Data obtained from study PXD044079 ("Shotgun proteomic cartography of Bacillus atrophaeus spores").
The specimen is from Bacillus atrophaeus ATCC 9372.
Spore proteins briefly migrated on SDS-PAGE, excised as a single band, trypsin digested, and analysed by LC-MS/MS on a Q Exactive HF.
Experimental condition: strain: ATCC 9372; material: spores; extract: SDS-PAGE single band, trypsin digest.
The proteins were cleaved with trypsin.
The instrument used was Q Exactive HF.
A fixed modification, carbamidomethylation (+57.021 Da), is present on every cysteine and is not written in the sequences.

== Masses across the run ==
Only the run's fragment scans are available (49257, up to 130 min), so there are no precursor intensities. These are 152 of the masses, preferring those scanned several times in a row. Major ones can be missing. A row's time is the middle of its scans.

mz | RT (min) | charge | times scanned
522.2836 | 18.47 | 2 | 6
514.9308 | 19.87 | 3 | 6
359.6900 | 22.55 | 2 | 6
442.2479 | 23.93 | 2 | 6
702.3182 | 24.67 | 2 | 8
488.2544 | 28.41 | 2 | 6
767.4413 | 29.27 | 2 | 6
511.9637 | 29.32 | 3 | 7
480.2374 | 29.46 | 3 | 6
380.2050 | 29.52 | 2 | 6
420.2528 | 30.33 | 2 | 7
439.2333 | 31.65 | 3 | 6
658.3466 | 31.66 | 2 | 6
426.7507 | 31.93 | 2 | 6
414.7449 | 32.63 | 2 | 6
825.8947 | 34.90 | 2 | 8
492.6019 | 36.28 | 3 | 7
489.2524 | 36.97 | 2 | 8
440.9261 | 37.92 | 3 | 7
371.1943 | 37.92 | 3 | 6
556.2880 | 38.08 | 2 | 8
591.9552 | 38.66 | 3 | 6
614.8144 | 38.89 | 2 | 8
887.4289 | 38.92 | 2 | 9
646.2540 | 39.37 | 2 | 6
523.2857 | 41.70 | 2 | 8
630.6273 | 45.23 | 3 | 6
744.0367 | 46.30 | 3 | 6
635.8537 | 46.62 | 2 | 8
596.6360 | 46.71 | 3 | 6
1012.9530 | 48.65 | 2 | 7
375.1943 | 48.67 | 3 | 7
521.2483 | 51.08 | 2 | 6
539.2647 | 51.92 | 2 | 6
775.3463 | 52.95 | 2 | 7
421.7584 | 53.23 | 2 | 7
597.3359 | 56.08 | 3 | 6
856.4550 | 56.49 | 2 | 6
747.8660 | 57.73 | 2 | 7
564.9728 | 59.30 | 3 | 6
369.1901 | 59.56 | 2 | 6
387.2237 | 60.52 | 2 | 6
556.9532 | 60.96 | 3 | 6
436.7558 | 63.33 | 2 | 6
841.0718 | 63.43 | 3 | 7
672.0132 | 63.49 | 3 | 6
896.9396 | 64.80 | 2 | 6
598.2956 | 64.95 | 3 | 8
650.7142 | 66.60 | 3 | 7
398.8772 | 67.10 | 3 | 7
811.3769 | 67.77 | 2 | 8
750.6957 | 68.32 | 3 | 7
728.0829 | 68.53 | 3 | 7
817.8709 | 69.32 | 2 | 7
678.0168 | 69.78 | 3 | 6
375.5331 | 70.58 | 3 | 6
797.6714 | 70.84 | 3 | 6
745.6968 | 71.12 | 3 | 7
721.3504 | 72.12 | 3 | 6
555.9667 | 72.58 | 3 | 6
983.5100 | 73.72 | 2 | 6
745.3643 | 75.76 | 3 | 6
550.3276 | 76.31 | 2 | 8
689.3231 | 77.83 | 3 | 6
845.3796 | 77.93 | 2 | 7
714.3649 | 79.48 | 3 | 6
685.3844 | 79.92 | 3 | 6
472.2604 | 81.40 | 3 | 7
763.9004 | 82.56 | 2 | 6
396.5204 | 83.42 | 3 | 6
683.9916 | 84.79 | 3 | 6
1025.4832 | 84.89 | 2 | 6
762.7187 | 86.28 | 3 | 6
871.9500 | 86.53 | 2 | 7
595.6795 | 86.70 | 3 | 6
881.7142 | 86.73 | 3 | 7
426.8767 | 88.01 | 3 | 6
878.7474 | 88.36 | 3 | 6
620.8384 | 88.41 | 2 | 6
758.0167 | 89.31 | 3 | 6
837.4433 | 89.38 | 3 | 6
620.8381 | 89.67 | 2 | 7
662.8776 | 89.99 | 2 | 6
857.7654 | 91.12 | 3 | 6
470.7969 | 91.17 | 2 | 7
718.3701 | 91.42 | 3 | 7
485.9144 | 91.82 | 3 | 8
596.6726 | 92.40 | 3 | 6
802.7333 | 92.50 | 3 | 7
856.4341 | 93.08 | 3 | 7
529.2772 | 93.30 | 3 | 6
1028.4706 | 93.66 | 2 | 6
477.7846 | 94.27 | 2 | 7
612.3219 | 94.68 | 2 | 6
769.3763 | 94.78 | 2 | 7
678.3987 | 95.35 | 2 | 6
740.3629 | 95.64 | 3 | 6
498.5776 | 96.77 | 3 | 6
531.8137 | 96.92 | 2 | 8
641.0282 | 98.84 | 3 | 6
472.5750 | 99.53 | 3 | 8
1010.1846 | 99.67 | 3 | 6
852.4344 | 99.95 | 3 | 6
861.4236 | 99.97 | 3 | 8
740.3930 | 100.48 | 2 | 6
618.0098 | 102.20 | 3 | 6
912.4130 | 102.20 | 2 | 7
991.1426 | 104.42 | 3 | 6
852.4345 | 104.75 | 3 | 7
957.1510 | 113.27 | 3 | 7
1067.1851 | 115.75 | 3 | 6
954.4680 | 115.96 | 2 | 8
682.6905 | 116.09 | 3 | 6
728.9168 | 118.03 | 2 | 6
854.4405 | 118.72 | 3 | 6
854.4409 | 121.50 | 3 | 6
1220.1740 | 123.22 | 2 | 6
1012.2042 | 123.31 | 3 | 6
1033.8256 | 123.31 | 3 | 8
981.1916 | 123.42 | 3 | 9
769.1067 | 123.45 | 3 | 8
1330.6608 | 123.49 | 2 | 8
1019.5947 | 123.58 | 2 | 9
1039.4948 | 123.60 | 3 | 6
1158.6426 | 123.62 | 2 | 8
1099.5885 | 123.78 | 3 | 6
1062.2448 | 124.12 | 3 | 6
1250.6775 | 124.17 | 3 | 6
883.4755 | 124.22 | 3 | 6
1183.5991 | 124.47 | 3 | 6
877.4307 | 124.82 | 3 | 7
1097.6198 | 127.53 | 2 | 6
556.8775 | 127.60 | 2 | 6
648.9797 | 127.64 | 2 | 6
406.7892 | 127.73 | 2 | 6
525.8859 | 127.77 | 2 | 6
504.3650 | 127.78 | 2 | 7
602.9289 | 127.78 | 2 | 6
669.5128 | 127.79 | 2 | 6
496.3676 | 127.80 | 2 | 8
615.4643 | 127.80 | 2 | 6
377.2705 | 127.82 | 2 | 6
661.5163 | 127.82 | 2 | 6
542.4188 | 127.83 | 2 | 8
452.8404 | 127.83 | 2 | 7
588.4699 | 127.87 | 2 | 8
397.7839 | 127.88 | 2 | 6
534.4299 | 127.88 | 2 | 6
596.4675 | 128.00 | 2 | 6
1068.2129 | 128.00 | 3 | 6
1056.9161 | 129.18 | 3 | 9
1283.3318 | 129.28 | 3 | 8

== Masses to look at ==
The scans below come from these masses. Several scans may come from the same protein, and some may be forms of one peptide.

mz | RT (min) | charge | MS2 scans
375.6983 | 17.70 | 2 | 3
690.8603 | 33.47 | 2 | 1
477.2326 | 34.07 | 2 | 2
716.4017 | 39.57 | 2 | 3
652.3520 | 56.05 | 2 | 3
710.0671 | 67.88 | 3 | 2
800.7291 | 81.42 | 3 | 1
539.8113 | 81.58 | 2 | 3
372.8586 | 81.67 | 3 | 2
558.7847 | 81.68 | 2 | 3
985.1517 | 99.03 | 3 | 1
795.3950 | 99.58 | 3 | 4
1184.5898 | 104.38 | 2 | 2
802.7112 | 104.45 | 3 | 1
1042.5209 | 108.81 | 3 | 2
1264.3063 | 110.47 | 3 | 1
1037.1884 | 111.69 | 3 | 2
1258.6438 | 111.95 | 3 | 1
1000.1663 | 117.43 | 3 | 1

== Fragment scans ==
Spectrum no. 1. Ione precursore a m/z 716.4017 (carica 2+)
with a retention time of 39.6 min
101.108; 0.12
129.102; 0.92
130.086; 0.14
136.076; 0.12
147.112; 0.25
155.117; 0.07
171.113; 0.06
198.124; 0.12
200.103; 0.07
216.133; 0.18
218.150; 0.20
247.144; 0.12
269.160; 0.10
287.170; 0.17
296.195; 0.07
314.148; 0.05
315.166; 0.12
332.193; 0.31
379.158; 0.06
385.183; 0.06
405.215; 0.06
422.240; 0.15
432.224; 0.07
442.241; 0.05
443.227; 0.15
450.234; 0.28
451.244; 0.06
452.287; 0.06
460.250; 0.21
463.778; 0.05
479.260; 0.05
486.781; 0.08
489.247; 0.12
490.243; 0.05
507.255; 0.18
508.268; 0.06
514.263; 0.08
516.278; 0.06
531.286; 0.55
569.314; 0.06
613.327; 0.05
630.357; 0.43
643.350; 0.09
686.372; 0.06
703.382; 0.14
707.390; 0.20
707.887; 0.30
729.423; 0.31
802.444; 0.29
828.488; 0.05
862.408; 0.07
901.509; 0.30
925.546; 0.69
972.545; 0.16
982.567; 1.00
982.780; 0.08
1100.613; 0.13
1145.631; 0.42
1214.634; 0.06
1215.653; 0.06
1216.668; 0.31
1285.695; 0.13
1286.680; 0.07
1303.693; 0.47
Suggested sequence: KSAYGPVVVAQNAK (almost certain, 99%)
From: Pyruvate kinase (BATR1942_12375, A0ABM5M011)
Matched peaks:
ion	m/z
y10	982.567
y1-H2O	129.102
y9	925.546
y5	531.286
y13	1303.693
y6	630.357
y11	1145.631
y7	729.423
y3	332.193
y12	1216.668
parent-NH3^2+	707.887
b9	901.509
b8	802.444
b4	450.234
y1	147.112
y4	460.250
y2	218.150
parent-H2O^2+	707.390
b5	507.255
b2	216.133
b3	287.170
b10	972.545
a4	422.240
y4-NH3	443.227
b7	703.382
y1-NH3	130.086
b11	1100.613
b13	1285.695
immonium Y	136.076
b2-H2O	198.124
b5-H2O	489.247
y3-NH3	315.166
a1	101.108
b3-H2O	269.160
b13^2+	643.350
b10^2+	486.781
y5-NH3	514.263
internal PVV	296.195
b4-H2O	432.224
internal AQ	200.103
y13-NH3	1286.680
internal AQNA	385.183
b12	1214.634
internal VA	171.113
internal SAYG	379.158
y4-H2O	442.241
y6-NH3	613.327
a5	479.260
internal AQN	314.148
y8	828.488

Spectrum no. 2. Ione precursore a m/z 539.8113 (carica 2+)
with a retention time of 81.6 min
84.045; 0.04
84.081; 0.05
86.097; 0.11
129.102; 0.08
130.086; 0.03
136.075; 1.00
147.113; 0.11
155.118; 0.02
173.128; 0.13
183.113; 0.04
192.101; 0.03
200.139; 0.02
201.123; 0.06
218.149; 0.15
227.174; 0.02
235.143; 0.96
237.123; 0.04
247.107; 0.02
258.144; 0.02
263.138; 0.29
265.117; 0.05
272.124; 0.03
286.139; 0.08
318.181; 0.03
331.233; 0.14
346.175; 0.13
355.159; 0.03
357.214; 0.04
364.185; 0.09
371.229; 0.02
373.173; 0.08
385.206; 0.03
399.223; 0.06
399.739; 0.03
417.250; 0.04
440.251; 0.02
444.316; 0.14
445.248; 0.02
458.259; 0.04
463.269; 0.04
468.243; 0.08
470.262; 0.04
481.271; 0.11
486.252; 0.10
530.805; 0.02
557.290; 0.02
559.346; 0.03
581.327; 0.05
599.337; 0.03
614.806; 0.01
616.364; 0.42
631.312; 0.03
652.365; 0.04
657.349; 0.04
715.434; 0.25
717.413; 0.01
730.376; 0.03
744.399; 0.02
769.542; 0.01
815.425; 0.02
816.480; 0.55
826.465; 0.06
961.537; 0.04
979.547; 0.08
Suggested sequence: VYTVGDIIAK (almost certain, 99%)
From: Pyruvate kinase (BATR1942_12375, A0ABM5M011)
Matched peaks:
ion	m/z
immonium Y	136.075
a2	235.143
y8	816.480
y6	616.364
b2	263.138
y7	715.434
y2	218.149
y3	331.233
y4	444.316
b3-H2O	346.175
immonium L/I	86.097
y1	147.113
y9-H2O^2+	481.271
b3	364.185
internal TVGD	373.173
internal GDI	286.139
y9	979.547
y1-H2O	129.102
y2-NH3	201.123
internal GDII	399.223
immonium K-NH3	84.081
internal YT	265.117
internal YT-CO	237.123
y9-H2O	961.537
internal VGDI	385.206
internal VGD	272.124
y6-NH3	599.337
y5	559.346
y1-NH3	130.086
y8-H2O^2+	399.739
b7-H2O	730.376
internal YT-H2O	247.107
parent-H2O^2+	530.805
internal TVG	258.144
y2-H2O	200.139
b4-H2O	445.248
internal II	227.174

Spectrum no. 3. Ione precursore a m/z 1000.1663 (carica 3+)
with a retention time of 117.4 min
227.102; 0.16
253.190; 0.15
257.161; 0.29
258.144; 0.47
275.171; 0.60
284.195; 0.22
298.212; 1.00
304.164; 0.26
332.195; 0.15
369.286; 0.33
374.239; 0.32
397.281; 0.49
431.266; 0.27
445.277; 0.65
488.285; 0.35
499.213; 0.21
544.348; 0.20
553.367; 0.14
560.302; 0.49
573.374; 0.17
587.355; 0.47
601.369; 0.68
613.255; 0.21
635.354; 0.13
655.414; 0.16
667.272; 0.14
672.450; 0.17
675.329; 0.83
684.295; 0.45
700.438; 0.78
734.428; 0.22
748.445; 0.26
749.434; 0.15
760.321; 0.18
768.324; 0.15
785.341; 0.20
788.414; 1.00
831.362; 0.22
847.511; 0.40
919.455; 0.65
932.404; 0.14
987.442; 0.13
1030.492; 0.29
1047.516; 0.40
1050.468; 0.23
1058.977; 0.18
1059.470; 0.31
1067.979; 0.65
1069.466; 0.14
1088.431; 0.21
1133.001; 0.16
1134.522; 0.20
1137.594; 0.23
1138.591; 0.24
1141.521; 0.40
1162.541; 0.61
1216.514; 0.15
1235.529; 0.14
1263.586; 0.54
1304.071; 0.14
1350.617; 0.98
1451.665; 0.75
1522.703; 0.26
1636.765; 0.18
Suggested sequence: LALVFGVFP[Oxidation]ESGQNATSTDQMLDDAVQK with an M+1 precursor (highly likely, 90%)
From: Pyruvate kinase (BATR1942_12375, A0ABM5M011)
Matched peaks:
ion	m/z
b3	298.212
y7	788.414
y12	1350.617
y6	675.329
b7	700.438
y13	1451.665
b6	601.369
y4	445.277
y8	919.455
y10	1162.541
y2	275.171
y11	1263.586
y5	560.302
b4	397.281
y2-NH3	258.144
b8	847.511
y9	1047.516
a4	369.286
y3	374.239
y9-NH3	1030.492
y2-H2O	257.161
internal ALVF	431.266
y14	1522.703
internal VFG	304.164
internal ALV	284.195
b5	544.348
a6	573.374

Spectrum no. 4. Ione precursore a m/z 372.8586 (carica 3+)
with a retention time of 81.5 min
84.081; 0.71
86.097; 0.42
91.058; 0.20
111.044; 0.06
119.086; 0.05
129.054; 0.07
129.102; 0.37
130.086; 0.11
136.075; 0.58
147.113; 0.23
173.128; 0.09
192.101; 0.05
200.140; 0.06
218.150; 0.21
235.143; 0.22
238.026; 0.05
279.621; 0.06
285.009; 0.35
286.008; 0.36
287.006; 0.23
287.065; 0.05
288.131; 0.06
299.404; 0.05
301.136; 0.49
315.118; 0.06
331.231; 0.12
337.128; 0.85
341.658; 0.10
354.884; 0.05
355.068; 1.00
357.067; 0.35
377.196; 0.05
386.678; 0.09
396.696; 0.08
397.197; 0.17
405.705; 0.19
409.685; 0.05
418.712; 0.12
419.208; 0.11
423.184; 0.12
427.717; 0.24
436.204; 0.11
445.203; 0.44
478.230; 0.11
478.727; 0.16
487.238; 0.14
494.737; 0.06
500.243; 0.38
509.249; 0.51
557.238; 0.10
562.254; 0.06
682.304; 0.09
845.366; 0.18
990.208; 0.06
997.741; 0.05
Against scan 2, the neutral mass is about 37.95 Da heavier. The peaks in common include that scan's y1, y2 and y3.
Suggested sequence: VYTVGDIIAK + a calcium ion in place of two protons (+37.947 Da) (site open) (highly likely, 90%)
From: Pyruvate kinase (BATR1942_12375, A0ABM5M011)
Matched peaks:
ion	m/z
immonium K-NH3	84.081
immonium Y	136.075
y9^2+	509.249
immonium L/I	86.097
y9-H2O^2+	500.243
y1-H2O	129.102
y8^2+	427.717
y1	147.113
a2	235.143
y2	218.150
y8-H2O^2+	418.712
y3	331.231
y1-NH3	130.086
y8-NH3^2+	419.208
y2-H2O	200.140
y7^2+	377.196

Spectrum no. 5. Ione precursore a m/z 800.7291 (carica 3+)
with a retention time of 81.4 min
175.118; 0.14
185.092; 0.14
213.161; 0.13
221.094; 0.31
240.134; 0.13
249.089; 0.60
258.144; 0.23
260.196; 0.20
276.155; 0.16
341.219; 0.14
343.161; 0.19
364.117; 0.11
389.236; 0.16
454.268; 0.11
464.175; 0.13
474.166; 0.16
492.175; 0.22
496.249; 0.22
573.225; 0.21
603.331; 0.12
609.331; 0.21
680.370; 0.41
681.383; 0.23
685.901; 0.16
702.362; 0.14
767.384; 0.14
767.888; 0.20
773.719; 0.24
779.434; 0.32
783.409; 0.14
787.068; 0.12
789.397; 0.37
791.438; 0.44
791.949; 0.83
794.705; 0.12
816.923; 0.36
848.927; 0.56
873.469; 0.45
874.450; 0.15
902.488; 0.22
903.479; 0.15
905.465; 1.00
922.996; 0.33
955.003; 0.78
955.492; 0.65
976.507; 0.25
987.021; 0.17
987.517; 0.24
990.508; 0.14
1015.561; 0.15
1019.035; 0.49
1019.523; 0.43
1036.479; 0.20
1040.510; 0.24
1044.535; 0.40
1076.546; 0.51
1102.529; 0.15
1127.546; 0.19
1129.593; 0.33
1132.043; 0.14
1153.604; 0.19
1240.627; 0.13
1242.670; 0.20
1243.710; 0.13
Suggested sequence: M[Oxidation]TDGAVLVTTSTDRDM[Oxidation]ITALEK (highly likely, 90%)
From: Pyruvate kinase (BATR1942_12375, A0ABM5M011)
Matched peaks:
ion	m/z
y16^2+	905.465
y17^2+	955.003
b2	249.089
y15^2+	848.927
y20^2+	1076.546
y19^2+	1019.035
y16-CH4SO^2+	873.469
y15-CH4SO^2+	816.923
y17-CH4SO^2+	922.996
a2	221.094
y2-H2O	258.144
b5	492.175
b6-H2O	573.225
b21^2+	1127.546
internal DGAV	343.161
y2	276.155
y3	389.236
b5-H2O	474.166
y18^2+	990.508
internal GAVL	341.219
b2-CH4SO	185.092
b3	364.117

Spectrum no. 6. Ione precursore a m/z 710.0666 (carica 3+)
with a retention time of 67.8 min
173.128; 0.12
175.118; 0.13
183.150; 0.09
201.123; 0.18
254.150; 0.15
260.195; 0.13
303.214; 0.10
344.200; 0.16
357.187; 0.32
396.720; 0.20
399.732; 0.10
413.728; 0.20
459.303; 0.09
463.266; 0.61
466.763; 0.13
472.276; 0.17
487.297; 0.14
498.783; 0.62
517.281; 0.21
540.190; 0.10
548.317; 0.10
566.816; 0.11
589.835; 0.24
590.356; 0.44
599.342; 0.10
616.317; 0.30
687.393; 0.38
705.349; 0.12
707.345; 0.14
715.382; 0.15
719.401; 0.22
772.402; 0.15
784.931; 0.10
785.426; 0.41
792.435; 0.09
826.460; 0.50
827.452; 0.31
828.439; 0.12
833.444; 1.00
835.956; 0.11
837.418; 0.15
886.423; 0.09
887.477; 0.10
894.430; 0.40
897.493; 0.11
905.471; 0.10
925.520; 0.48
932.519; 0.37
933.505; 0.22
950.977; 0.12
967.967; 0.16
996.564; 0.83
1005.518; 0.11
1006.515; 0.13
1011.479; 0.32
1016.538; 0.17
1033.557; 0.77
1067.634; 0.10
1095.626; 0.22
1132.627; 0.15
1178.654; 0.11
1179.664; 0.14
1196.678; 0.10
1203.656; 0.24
Suggested sequence: YRPQAPIVAVTVNESISRK (almost certain, 99%)
From: Pyruvate kinase (BATR1942_12375, A0ABM5M011)
Matched peaks:
ion	m/z
y7	833.444
b9	996.564
y9	1033.557
b9^2+	498.783
b8^2+	463.266
b7	826.460
b8	925.520
y5	590.356
y8	932.519
b6^2+	357.187
b5	616.317
y11	1203.656
b11-H2O^2+	589.835
b10	1095.626
y6	719.401
y9^2+	517.281
b7^2+	413.728
internal VT	201.123
y9-NH3	1016.538
y10	1132.627
b11-NH3	1179.664
y8^2+	466.763
internal VT-CO	173.128
b11-H2O	1178.654
y10^2+	566.816
b10^2+	548.317
a10	1067.634
y2	303.214
b11	1196.678

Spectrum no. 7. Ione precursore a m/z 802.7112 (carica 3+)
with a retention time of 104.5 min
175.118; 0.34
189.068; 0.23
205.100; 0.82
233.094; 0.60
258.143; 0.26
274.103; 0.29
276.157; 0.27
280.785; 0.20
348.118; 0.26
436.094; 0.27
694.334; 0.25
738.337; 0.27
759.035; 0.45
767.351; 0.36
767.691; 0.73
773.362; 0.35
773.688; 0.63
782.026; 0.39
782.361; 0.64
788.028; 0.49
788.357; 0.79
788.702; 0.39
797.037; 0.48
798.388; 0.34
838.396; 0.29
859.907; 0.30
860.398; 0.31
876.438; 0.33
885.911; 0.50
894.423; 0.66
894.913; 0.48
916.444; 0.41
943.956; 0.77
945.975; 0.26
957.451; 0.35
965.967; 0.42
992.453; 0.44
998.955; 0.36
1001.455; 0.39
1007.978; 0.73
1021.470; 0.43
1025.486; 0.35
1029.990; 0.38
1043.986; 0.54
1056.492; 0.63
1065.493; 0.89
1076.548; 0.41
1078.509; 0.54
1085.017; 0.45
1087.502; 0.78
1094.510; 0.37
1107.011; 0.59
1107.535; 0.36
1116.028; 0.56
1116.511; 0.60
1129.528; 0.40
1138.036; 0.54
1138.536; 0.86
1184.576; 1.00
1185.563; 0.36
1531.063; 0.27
Suggested sequence: MTDGAVLVTTSTDRDMITALEK and a calcium ion in place of two protons (+37.947 Da), position not fixed by the fragments (about even, 40%)
From: Pyruvate kinase (BATR1942_12375, A0ABM5M011), if the peptide is right
Matched peaks:
ion	m/z
y21^2+ 13C	1138.536
a2	205.100
y20^2+	1087.502
b2	233.094
y21^2+	1138.036
y20-H2O^2+	1078.509
parent-NH3^3+	797.037
y19-NH3^2+	1021.470
y17^2+	965.967
y16^2+	916.444
b11	1076.548
y21-NH3^2+	1129.528
y19^2+	1029.990
y17-NH3^2+	957.451
y15^2+	859.907
internal TDG	274.103
y2	276.157
b3	348.118
y2-H2O	258.143

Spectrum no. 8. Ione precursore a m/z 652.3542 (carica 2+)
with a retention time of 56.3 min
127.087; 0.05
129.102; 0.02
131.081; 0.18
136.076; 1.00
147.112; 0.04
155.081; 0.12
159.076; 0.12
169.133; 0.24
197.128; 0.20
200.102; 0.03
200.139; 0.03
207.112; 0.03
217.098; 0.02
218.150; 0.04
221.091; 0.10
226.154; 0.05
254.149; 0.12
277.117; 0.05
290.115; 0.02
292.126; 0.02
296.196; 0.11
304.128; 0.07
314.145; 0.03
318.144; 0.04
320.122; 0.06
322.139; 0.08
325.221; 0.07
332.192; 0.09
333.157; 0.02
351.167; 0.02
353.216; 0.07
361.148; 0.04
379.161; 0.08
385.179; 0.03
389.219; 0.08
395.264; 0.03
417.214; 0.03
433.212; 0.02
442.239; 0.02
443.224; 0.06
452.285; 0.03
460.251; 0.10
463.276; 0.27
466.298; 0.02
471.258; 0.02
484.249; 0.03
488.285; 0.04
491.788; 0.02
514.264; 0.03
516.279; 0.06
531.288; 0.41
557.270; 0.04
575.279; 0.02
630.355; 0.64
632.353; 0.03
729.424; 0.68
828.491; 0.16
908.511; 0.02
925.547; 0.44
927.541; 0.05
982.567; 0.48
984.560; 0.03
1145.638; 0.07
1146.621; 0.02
Against scan 1, this peptide measures about 128.10 Da lighter. The peaks in common include that scan's y4, y5, y6, y7, y8, y9, y10 and y11. Moved by the same mass: scan 1's b3 to 159.076 (b2 here), b4 to 322.139 (b3 here), b5 to 379.161 (b4 here), b7 to 575.279 (b6 here).
Suggested sequence: SAYGPVVVAQNAK (almost certain, 99%)
From: Pyruvate kinase (BATR1942_12375, A0ABM5M011)
Matched peaks:
ion	m/z
immonium Y	136.076
y7	729.424
y6	630.355
y10	982.567
y9	925.547
y5	531.288
y9^2+	463.276
internal PV-CO	169.133
internal PV	197.128
a2	131.081
y8	828.491
b2	159.076
internal GP	155.081
internal GPV	254.149
internal PVV	296.196
y4	460.251
internal YG	221.091
y3	332.192
b4	379.161
b3	322.139
b3-H2O	304.128
y11	1145.638
internal GPVV	353.216
y4-NH3	443.224
internal GP-CO	127.087
internal YGP	318.144
b4-H2O	361.148
y1	147.112
y2	218.150
b6-H2O	557.270
internal YGPV	417.214
internal AQN	314.145
internal PVVV	395.264
internal AQ	200.102
y2-H2O	200.139
internal AQNA	385.179
y5-NH3	514.264
y4-H2O	442.239
a4	351.167
b6	575.279
y9-NH3	908.511
y10^2+	491.788
y1-H2O	129.102
internal AYG	292.126
internal PVVVA	466.298

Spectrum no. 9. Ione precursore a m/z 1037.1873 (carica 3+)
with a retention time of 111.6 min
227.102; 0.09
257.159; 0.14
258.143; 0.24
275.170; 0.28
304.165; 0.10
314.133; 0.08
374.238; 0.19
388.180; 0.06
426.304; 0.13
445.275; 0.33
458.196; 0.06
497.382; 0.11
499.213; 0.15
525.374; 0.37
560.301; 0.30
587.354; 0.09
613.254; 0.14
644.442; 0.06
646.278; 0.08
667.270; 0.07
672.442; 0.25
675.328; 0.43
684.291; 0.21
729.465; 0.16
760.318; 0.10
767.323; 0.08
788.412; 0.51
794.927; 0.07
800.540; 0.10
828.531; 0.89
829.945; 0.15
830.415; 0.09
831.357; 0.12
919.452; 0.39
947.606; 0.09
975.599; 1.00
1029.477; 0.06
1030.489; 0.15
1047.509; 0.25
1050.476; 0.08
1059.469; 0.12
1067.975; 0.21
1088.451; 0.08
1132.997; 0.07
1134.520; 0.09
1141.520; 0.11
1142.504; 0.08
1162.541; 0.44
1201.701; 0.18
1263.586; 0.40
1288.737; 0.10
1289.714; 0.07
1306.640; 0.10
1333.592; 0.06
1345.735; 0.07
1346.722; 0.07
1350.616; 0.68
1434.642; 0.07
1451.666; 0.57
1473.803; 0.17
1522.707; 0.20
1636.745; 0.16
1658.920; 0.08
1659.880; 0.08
Suggested sequence: KLALVFGVFPESGQNATSTDQMLDDAVQK (almost certain, 99%)
From: Pyruvate kinase (BATR1942_12375, A0ABM5M011)
Matched peaks:
ion	m/z
b9	975.599
b8	828.531
y12	1350.616
y13	1451.666
y7	788.412
y10	1162.541
y6	675.328
y11	1263.586
y8	919.452
b5	525.374
y4	445.275
y5	560.301
y2	275.170
b6	672.442
y9	1047.509
y2-NH3	258.143
y20^2+	1067.975
y14	1522.707
y3	374.238
b11	1201.701
b14	1473.803
b7	729.465
y15	1636.745
b16^2+	829.945
internal PESGQ	499.213
y9-NH3	1030.489
internal PESGQN	613.254
y2-H2O	257.159
b4	426.304
y20-NH3^2+	1059.469
y21^2+	1141.520
a5	497.382
b12	1288.737
a8	800.540
internal VFG	304.165
internal PE	227.102
a9	947.606
internal PES	314.133
y21-NH3^2+	1132.997
b13	1345.735
y13-NH3	1434.642
y12-NH3	1333.592

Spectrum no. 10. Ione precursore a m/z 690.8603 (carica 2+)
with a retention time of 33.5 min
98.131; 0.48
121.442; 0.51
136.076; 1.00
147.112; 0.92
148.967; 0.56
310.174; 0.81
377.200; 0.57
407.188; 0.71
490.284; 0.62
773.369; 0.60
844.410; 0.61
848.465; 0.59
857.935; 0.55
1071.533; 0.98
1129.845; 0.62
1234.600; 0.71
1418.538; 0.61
Suggested sequence: IASRSEEALNYK (highly likely, 90%)
From: Pyruvate kinase (BATR1942_12375, A0ABM5M011)
Matched peaks:
ion	m/z
immonium Y	136.076
b10	1071.533
y1	147.112
y2	310.174
b11	1234.600
y3-NH3	407.188
b8	844.410
b7	773.369

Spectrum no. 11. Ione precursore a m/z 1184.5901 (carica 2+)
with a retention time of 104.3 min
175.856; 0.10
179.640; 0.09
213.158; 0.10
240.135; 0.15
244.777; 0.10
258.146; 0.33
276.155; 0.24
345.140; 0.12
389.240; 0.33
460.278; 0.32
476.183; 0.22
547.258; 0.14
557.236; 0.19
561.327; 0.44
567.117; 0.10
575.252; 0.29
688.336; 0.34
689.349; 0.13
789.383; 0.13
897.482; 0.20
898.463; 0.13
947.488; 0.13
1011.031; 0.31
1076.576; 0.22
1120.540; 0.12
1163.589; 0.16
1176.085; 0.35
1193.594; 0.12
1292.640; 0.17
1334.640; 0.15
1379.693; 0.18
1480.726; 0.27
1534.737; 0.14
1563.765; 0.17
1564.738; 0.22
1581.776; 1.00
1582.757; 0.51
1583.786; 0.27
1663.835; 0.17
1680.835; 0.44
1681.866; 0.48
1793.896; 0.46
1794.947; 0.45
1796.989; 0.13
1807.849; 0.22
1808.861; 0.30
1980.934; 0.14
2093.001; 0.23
Suggested sequence: MTDGAVLVTTSTDRDMITALEK (almost certain, 99%)
From: Pyruvate kinase (BATR1942_12375, A0ABM5M011)
Matched peaks:
ion	m/z
y14	1581.776
y16	1793.896
y15	1680.835
y5	561.327
parent-NH3^2+	1176.085
b7	688.336
y2-H2O	258.146
y3	389.240
y4	460.278
y19^2+	1011.031
b17 13C	1808.861
b6	575.252
y13	1480.726
y2	276.155
b20	2093.001
b5	476.183
y9	1076.576
y14-NH3	1564.738
b17	1807.849
y16^2+	897.482
b6-H2O	557.236
y12	1379.693
y11	1292.640
y14-H2O	1563.765
y15-NH3	1663.835
a6	547.258
internal TDGA	345.140
internal VL	213.158

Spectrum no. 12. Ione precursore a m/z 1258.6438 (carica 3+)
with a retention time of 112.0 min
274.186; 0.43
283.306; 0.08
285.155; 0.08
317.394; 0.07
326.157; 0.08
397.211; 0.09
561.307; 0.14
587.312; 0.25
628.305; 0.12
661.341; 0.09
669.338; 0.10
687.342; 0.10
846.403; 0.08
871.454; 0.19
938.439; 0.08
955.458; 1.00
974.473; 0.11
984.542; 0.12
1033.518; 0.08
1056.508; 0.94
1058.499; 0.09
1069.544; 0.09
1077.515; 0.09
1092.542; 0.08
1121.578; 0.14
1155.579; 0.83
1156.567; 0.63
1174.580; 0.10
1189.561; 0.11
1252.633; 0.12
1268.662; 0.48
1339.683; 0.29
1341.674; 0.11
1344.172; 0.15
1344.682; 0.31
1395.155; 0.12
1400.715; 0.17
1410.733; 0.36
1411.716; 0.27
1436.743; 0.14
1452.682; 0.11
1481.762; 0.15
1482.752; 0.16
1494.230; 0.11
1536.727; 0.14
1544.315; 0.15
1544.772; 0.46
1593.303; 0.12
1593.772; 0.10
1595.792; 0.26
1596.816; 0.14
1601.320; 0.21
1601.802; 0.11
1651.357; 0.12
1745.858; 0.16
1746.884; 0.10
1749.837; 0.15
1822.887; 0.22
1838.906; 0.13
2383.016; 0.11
Suggested sequence: GQVGMTITDAIGQSVAHTAINLNAAAIVTPTESGHTAR (highly likely, 90%)
From: Pyruvate kinase (BATR1942_12375, A0ABM5M011)
Matched peaks:
ion	m/z
y9	955.458
y10	1056.508
y11	1155.579
y12	1268.662
y14	1410.733
y27^2+ 13C	1344.682
y13	1339.683
y16	1595.792
y28^2+	1400.715
y31^2+	1544.315
y15	1481.762
b18-H2O	1749.837
y27^2+	1344.172
b19	1838.906
parent-H2O^3+	1252.633
y33^2+	1651.357
y6	628.305
b10	974.473
b7	687.342
b7-H2O	669.338
b11-H2O	1069.544
y13-H2O^2+	661.341
b21^2+	1033.518
y9-NH3	938.439
b3	285.155

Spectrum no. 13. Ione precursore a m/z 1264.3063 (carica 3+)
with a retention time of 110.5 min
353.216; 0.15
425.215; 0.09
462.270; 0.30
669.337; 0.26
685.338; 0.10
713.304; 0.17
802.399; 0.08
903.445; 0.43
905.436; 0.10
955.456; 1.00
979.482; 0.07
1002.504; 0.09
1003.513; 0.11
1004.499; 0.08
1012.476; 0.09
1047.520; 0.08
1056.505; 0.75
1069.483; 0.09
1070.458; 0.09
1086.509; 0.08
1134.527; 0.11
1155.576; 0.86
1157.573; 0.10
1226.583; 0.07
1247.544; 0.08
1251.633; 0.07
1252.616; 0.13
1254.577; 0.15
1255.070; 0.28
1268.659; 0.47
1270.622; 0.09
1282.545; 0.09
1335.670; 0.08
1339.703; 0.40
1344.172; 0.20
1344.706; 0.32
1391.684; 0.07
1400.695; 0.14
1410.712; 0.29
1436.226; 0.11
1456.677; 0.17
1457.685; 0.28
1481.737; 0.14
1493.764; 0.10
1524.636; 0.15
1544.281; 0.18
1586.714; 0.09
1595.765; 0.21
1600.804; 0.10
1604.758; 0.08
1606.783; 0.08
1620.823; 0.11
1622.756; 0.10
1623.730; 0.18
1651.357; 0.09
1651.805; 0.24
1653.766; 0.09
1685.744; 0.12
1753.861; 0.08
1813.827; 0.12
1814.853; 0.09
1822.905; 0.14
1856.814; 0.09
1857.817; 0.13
Suggested sequence: GQVGM[Oxidation]TITDAIGQSVAHTAINLNAAAIVTPTESGHTAR with an M+1 precursor (about even, 60%); or GQ[Deamidated]VGM[Oxidation]TITDAIGQSVAHTAINLNAAAIVTPTESGHTAR (less likely, 25%)
Either deamidation, or the instrument picked a heavier isotope.
From: Pyruvate kinase (BATR1942_12375, A0ABM5M011)
Matched peaks (best match):
ion	m/z
y9	955.456
y11	1155.576
y10	1056.505
y12	1268.659
y18-NH3^2+	903.445
y13	1339.703
y14	1410.712
b15-NH3	1457.685
y27^2+	1344.172
y31^2+	1544.281
y18	1822.905
b26-H2O^2+	1252.616
y30^2+	1493.764
b7-H2O	685.338
y33^2+	1651.357
b5-CH4SO	425.215
b13-H2O	1270.622
y27-NH3^2+	1335.670
b11-NH3	1086.509
y25^2+	1251.633

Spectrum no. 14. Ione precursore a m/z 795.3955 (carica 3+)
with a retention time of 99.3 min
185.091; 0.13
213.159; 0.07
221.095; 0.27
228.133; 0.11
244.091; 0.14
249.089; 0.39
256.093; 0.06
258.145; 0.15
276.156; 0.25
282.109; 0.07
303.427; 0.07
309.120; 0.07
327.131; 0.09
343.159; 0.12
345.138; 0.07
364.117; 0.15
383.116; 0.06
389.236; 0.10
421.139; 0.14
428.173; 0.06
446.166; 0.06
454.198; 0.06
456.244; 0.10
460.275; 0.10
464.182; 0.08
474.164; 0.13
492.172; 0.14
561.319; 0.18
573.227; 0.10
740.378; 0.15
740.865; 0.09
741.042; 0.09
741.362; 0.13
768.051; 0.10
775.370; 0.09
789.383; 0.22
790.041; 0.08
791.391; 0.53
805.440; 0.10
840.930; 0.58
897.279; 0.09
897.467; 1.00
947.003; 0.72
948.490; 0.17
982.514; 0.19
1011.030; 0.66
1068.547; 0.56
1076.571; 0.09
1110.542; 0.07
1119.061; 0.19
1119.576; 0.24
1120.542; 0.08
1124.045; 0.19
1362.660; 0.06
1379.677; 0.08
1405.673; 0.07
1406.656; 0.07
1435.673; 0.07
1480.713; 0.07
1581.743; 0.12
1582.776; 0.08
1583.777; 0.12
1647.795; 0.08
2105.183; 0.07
Relative to scan 5, the neutral mass is about 16.00 Da lighter. Shared peaks include that scan's b2, b3, b5, y2 and y3. Shifted by that mass, divided by the ion's charge: that scan's y15^2+ to 840.930, y16^2+ to 897.467, y17^2+ to 947.003, y18^2+ to 982.514, y19^2+ to 1011.030.
Suggested sequence: M[Oxidation]TDGAVLVTTSTDRDMITALEK (almost certain, 99%)
From: Pyruvate kinase (BATR1942_12375, A0ABM5M011)
Matched peaks:
ion	m/z
y16^2+	897.467
y17^2+	947.003
y19^2+	1011.030
y15^2+	840.930
y20^2+	1068.547
y14^2+	791.391
b2	249.089
a2	221.095
y2	276.156
parent-H2O^3+	789.383
y18^2+	982.514
y21^2+	1119.061
y5	561.319
b3	364.117
y2-H2O	258.145
b5	492.172
b4	421.139
internal DGA	244.091
b5-H2O	474.164
y13^2+ 13C	741.362
b2-CH4SO	185.091
internal DGAV	343.159
internal GAV	228.133
y3	389.236
y7	805.440
b6-H2O	573.227
y4	460.275
y9	1076.571
y13^2+	740.865
a5	464.182
y12	1379.677
b21-H2O^2+	1110.542
internal VL	213.159
internal TDGA	345.138
y13	1480.713
y12-NH3	1362.660
b5-CH4SO	428.173

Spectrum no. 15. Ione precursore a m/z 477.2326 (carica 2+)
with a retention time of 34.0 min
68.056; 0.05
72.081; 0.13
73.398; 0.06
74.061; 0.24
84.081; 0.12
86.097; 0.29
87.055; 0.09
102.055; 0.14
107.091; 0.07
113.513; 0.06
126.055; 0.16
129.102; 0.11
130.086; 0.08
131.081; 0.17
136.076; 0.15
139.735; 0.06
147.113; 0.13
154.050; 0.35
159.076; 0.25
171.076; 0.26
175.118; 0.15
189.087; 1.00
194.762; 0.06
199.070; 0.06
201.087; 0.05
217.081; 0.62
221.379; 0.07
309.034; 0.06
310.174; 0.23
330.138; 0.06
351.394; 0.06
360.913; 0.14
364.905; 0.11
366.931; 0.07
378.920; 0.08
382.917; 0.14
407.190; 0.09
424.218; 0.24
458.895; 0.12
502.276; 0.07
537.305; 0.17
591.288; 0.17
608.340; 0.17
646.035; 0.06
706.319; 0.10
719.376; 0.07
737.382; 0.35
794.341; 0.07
Suggested sequence: SEEALNYK (almost certain, 99%)
From: Pyruvate kinase (BATR1942_12375, A0ABM5M011)
Matched peaks:
ion	m/z
a2	189.087
b2	217.081
y6	737.382
immonium L/I	86.097
y3	424.218
y2	310.174
y4	537.305
y5	608.340
immonium Y	136.076
immonium E	102.055
y1	147.113
immonium K-NH3	84.081
y1-H2O	129.102
y3-NH3	407.190
immonium N	87.055
y1-NH3	130.086
y6-H2O	719.376
b2-H2O	199.070
internal EA	201.087

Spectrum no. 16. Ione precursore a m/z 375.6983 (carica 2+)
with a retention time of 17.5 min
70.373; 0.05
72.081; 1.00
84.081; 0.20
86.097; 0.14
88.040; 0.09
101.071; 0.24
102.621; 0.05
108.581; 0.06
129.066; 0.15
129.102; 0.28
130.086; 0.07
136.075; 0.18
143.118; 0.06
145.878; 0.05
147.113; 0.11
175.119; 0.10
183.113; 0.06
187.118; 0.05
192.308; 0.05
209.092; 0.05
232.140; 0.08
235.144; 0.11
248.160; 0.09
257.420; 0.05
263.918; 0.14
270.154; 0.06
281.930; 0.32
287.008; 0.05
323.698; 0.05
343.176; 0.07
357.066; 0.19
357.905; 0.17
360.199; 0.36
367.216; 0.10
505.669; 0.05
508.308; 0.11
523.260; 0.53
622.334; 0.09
Suggested sequence: GAVYQGR (almost certain, 99%)
From: Pyruvate kinase (BATR1942_12375, A0ABM5M011)
Matched peaks:
ion	m/z
immonium V	72.081
y4	523.260
y3	360.199
a2	101.071
immonium Y	136.075
b2	129.066
y1	175.119
y5	622.334
y2	232.140
y3-NH3	343.176

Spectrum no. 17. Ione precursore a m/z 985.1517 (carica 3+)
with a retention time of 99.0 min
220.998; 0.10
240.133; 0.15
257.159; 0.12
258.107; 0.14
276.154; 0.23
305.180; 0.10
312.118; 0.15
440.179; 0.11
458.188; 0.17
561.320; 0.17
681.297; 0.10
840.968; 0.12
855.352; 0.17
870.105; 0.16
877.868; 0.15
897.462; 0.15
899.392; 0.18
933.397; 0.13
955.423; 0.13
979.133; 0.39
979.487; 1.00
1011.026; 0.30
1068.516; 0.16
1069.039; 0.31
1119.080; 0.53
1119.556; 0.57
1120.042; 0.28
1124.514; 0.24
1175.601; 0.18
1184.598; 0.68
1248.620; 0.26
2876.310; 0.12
Against scan 11, the neutral mass is about 585.27 Da heavier. The peaks in common include scan 11's y2, y5, y16^2+ and y19^2+.
Suggested sequence: EAEQKMTDGAVLVTTSTDRDMITALEK (highly likely, 90%)
From: Pyruvate kinase (BATR1942_12375, A0ABM5M011)
Matched peaks:
ion	m/z
parent-NH3^3+	979.487
y22^2+	1184.598
y21^2+	1119.080
parent-H2O^3+	979.133
y19^2+	1011.026
y23^2+	1248.620
y2	276.154
y22-H2O^2+	1175.601
b4	458.188
y5	561.320
b3-H2O	312.118
y16^2+	897.462
internal EQ	258.107
b8	933.397
internal QK	257.159
b4-H2O	440.179

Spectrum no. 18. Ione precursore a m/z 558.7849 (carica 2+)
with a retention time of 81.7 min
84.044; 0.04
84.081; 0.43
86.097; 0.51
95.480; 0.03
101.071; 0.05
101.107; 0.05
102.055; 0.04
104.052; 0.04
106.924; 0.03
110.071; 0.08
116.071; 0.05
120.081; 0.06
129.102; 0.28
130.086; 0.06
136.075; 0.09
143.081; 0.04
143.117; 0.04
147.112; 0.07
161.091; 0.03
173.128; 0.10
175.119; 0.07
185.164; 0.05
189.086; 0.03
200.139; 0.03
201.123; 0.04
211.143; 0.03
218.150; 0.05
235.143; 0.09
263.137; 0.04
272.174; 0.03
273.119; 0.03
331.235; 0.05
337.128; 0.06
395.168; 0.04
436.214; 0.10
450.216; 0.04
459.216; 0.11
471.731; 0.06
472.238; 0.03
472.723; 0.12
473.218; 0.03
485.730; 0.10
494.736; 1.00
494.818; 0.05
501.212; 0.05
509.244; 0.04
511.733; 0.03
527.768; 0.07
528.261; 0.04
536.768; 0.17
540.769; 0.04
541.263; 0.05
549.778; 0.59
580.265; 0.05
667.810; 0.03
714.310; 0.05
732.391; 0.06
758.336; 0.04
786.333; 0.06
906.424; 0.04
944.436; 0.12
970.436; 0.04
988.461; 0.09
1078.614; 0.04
Suggested sequence: VYTVGDIIAK + a calcium ion in place of two protons (+37.947 Da) (site open) (about even, 45%)
From: Pyruvate kinase (BATR1942_12375, A0ABM5M011), if the peptide is right
Matched peaks:
ion	m/z
parent-H2O^2+	549.778
immonium L/I	86.097
immonium K-NH3	84.081
y1-H2O	129.102
a2	235.143
immonium Y	136.075
y1	147.112
b7	786.333
y1-NH3	130.086
y2	218.150
y3	331.235
immonium K	101.107
y5-NH3	580.265
a7	758.336
b2	263.137
y9^2+	509.244
b9	970.436
y2-NH3	201.123
y2-H2O	200.139

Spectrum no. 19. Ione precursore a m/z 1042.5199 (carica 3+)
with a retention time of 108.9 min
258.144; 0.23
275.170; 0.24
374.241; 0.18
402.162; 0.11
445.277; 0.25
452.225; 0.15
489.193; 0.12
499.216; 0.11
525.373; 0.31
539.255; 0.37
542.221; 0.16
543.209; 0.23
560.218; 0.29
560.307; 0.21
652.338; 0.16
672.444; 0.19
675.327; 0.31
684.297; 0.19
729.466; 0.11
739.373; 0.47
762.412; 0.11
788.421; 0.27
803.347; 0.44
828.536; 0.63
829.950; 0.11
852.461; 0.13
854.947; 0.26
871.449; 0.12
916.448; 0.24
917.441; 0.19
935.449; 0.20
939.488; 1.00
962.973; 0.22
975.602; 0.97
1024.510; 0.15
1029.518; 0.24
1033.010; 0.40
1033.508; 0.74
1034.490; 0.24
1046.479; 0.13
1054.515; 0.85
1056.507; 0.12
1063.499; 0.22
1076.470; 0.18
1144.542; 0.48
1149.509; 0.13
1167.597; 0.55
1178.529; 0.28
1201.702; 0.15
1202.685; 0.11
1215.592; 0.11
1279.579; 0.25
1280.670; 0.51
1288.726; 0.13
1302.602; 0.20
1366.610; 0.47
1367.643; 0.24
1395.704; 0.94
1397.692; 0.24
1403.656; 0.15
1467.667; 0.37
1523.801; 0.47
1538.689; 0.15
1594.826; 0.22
Relative to scan 9, the neutral mass is about 16.00 Da heavier. Shared peaks include that scan's b12, b16^2+, y2, y3, y4, y5, y6 and y7. Moved by the same mass: scan 9's y8 to 935.449, y9 to 1063.499, y10 to 1178.529, y11 to 1279.579, y12 to 1366.610.
Suggested sequence: KLALVFGVFPESGQNATSTDQM[Oxidation]LDDAVQK (almost certain, 99%)
From: Pyruvate kinase (BATR1942_12375, A0ABM5M011)
Matched peaks:
ion	m/z
b9	975.602
b8	828.536
y12	1366.610
y13	1467.667
y6	675.327
b5	525.373
y10	1178.529
y7	788.421
y4	445.277
y11	1279.579
y2	275.170
b26-H2O^2+	1367.643
y2-NH3	258.144
y9	1063.499
y5	560.307
y8	935.449
y8-H2O	917.441
b6	672.444
y3	374.241
b11	1201.702
y13-CH4SO	1403.656
y14	1538.689
y9-NH3	1046.479
y21^2+	1149.509
b12	1288.726
y8-CH4SO	871.449
b7	729.466
b16^2+	829.950
internal ESGQ	402.162
internal PESGQ	499.216
y11-CH4SO	1215.592

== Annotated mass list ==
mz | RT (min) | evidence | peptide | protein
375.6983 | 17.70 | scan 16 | GAVYQGR | Pyruvate kinase (A0ABM5M011)
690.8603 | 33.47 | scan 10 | IASRSEEALNYK | Pyruvate kinase (A0ABM5M011)
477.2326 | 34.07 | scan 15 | SEEALNYK | Pyruvate kinase (A0ABM5M011)
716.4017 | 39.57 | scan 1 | KSAYGPVVVAQNAK | Pyruvate kinase (A0ABM5M011)
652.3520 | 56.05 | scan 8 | SAYGPVVVAQNAK | Pyruvate kinase (A0ABM5M011)
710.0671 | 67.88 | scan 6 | YRPQAPIVAVTVNESISRK | Pyruvate kinase (A0ABM5M011)
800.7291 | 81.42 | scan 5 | M[Oxidation]TDGAVLVTTSTDRDM[Oxidation]ITALEK | Pyruvate kinase (A0ABM5M011)
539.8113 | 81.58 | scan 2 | VYTVGDIIAK | Pyruvate kinase (A0ABM5M011)
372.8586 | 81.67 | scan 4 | VYTVGDIIAK plus a calcium ion in place of two protons (+37.947 Da), site not determined | Pyruvate kinase (A0ABM5M011)
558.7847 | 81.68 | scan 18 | VYTVGDIIAK with a calcium ion in place of two protons (+37.947 Da) (unlocalised) (only a guess) | Pyruvate kinase (A0ABM5M011), if the peptide is right
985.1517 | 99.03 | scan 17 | EAEQKMTDGAVLVTTSTDRDMITALEK | Pyruvate kinase (A0ABM5M011)
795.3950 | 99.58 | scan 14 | M[Oxidation]TDGAVLVTTSTDRDMITALEK | Pyruvate kinase (A0ABM5M011)
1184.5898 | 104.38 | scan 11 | MTDGAVLVTTSTDRDMITALEK | Pyruvate kinase (A0ABM5M011)
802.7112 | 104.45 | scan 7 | MTDGAVLVTTSTDRDMITALEK, carrying a calcium ion in place of two protons (+37.947 Da) at an undetermined site (only a guess) | Pyruvate kinase (A0ABM5M011), if the peptide is right
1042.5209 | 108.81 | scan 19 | KLALVFGVFPESGQNATSTDQM[Oxidation]LDDAVQK | Pyruvate kinase (A0ABM5M011)
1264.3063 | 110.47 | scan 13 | GQVGM[Oxidation]TITDAIGQSVAHTAINLNAAAIVTPTESGHTAR with an M+1 precursor (uncertain) | Pyruvate kinase (A0ABM5M011)
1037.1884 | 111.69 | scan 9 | KLALVFGVFPESGQNATSTDQMLDDAVQK | Pyruvate kinase (A0ABM5M011)
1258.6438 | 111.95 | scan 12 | GQVGMTITDAIGQSVAHTAINLNAAAIVTPTESGHTAR | Pyruvate kinase (A0ABM5M011)
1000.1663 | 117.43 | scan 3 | LALVFGVFP[Oxidation]ESGQNATSTDQMLDDAVQK with an M+1 precursor | Pyruvate kinase (A0ABM5M011)

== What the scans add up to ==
- Scans 1, 2, 3, 4, 5, 6, 8, 9, 10, 11, 12, 13, 14, 15, 16, 17 and 19: 12 peptides of Pyruvate kinase (BATR1942_12375, A0ABM5M011). These scans cover residues 331-342, 350-387, 392-438, 469-478, 485-525 and 575-581 of its 585 residues. Scans 7 and 18 may belong here too.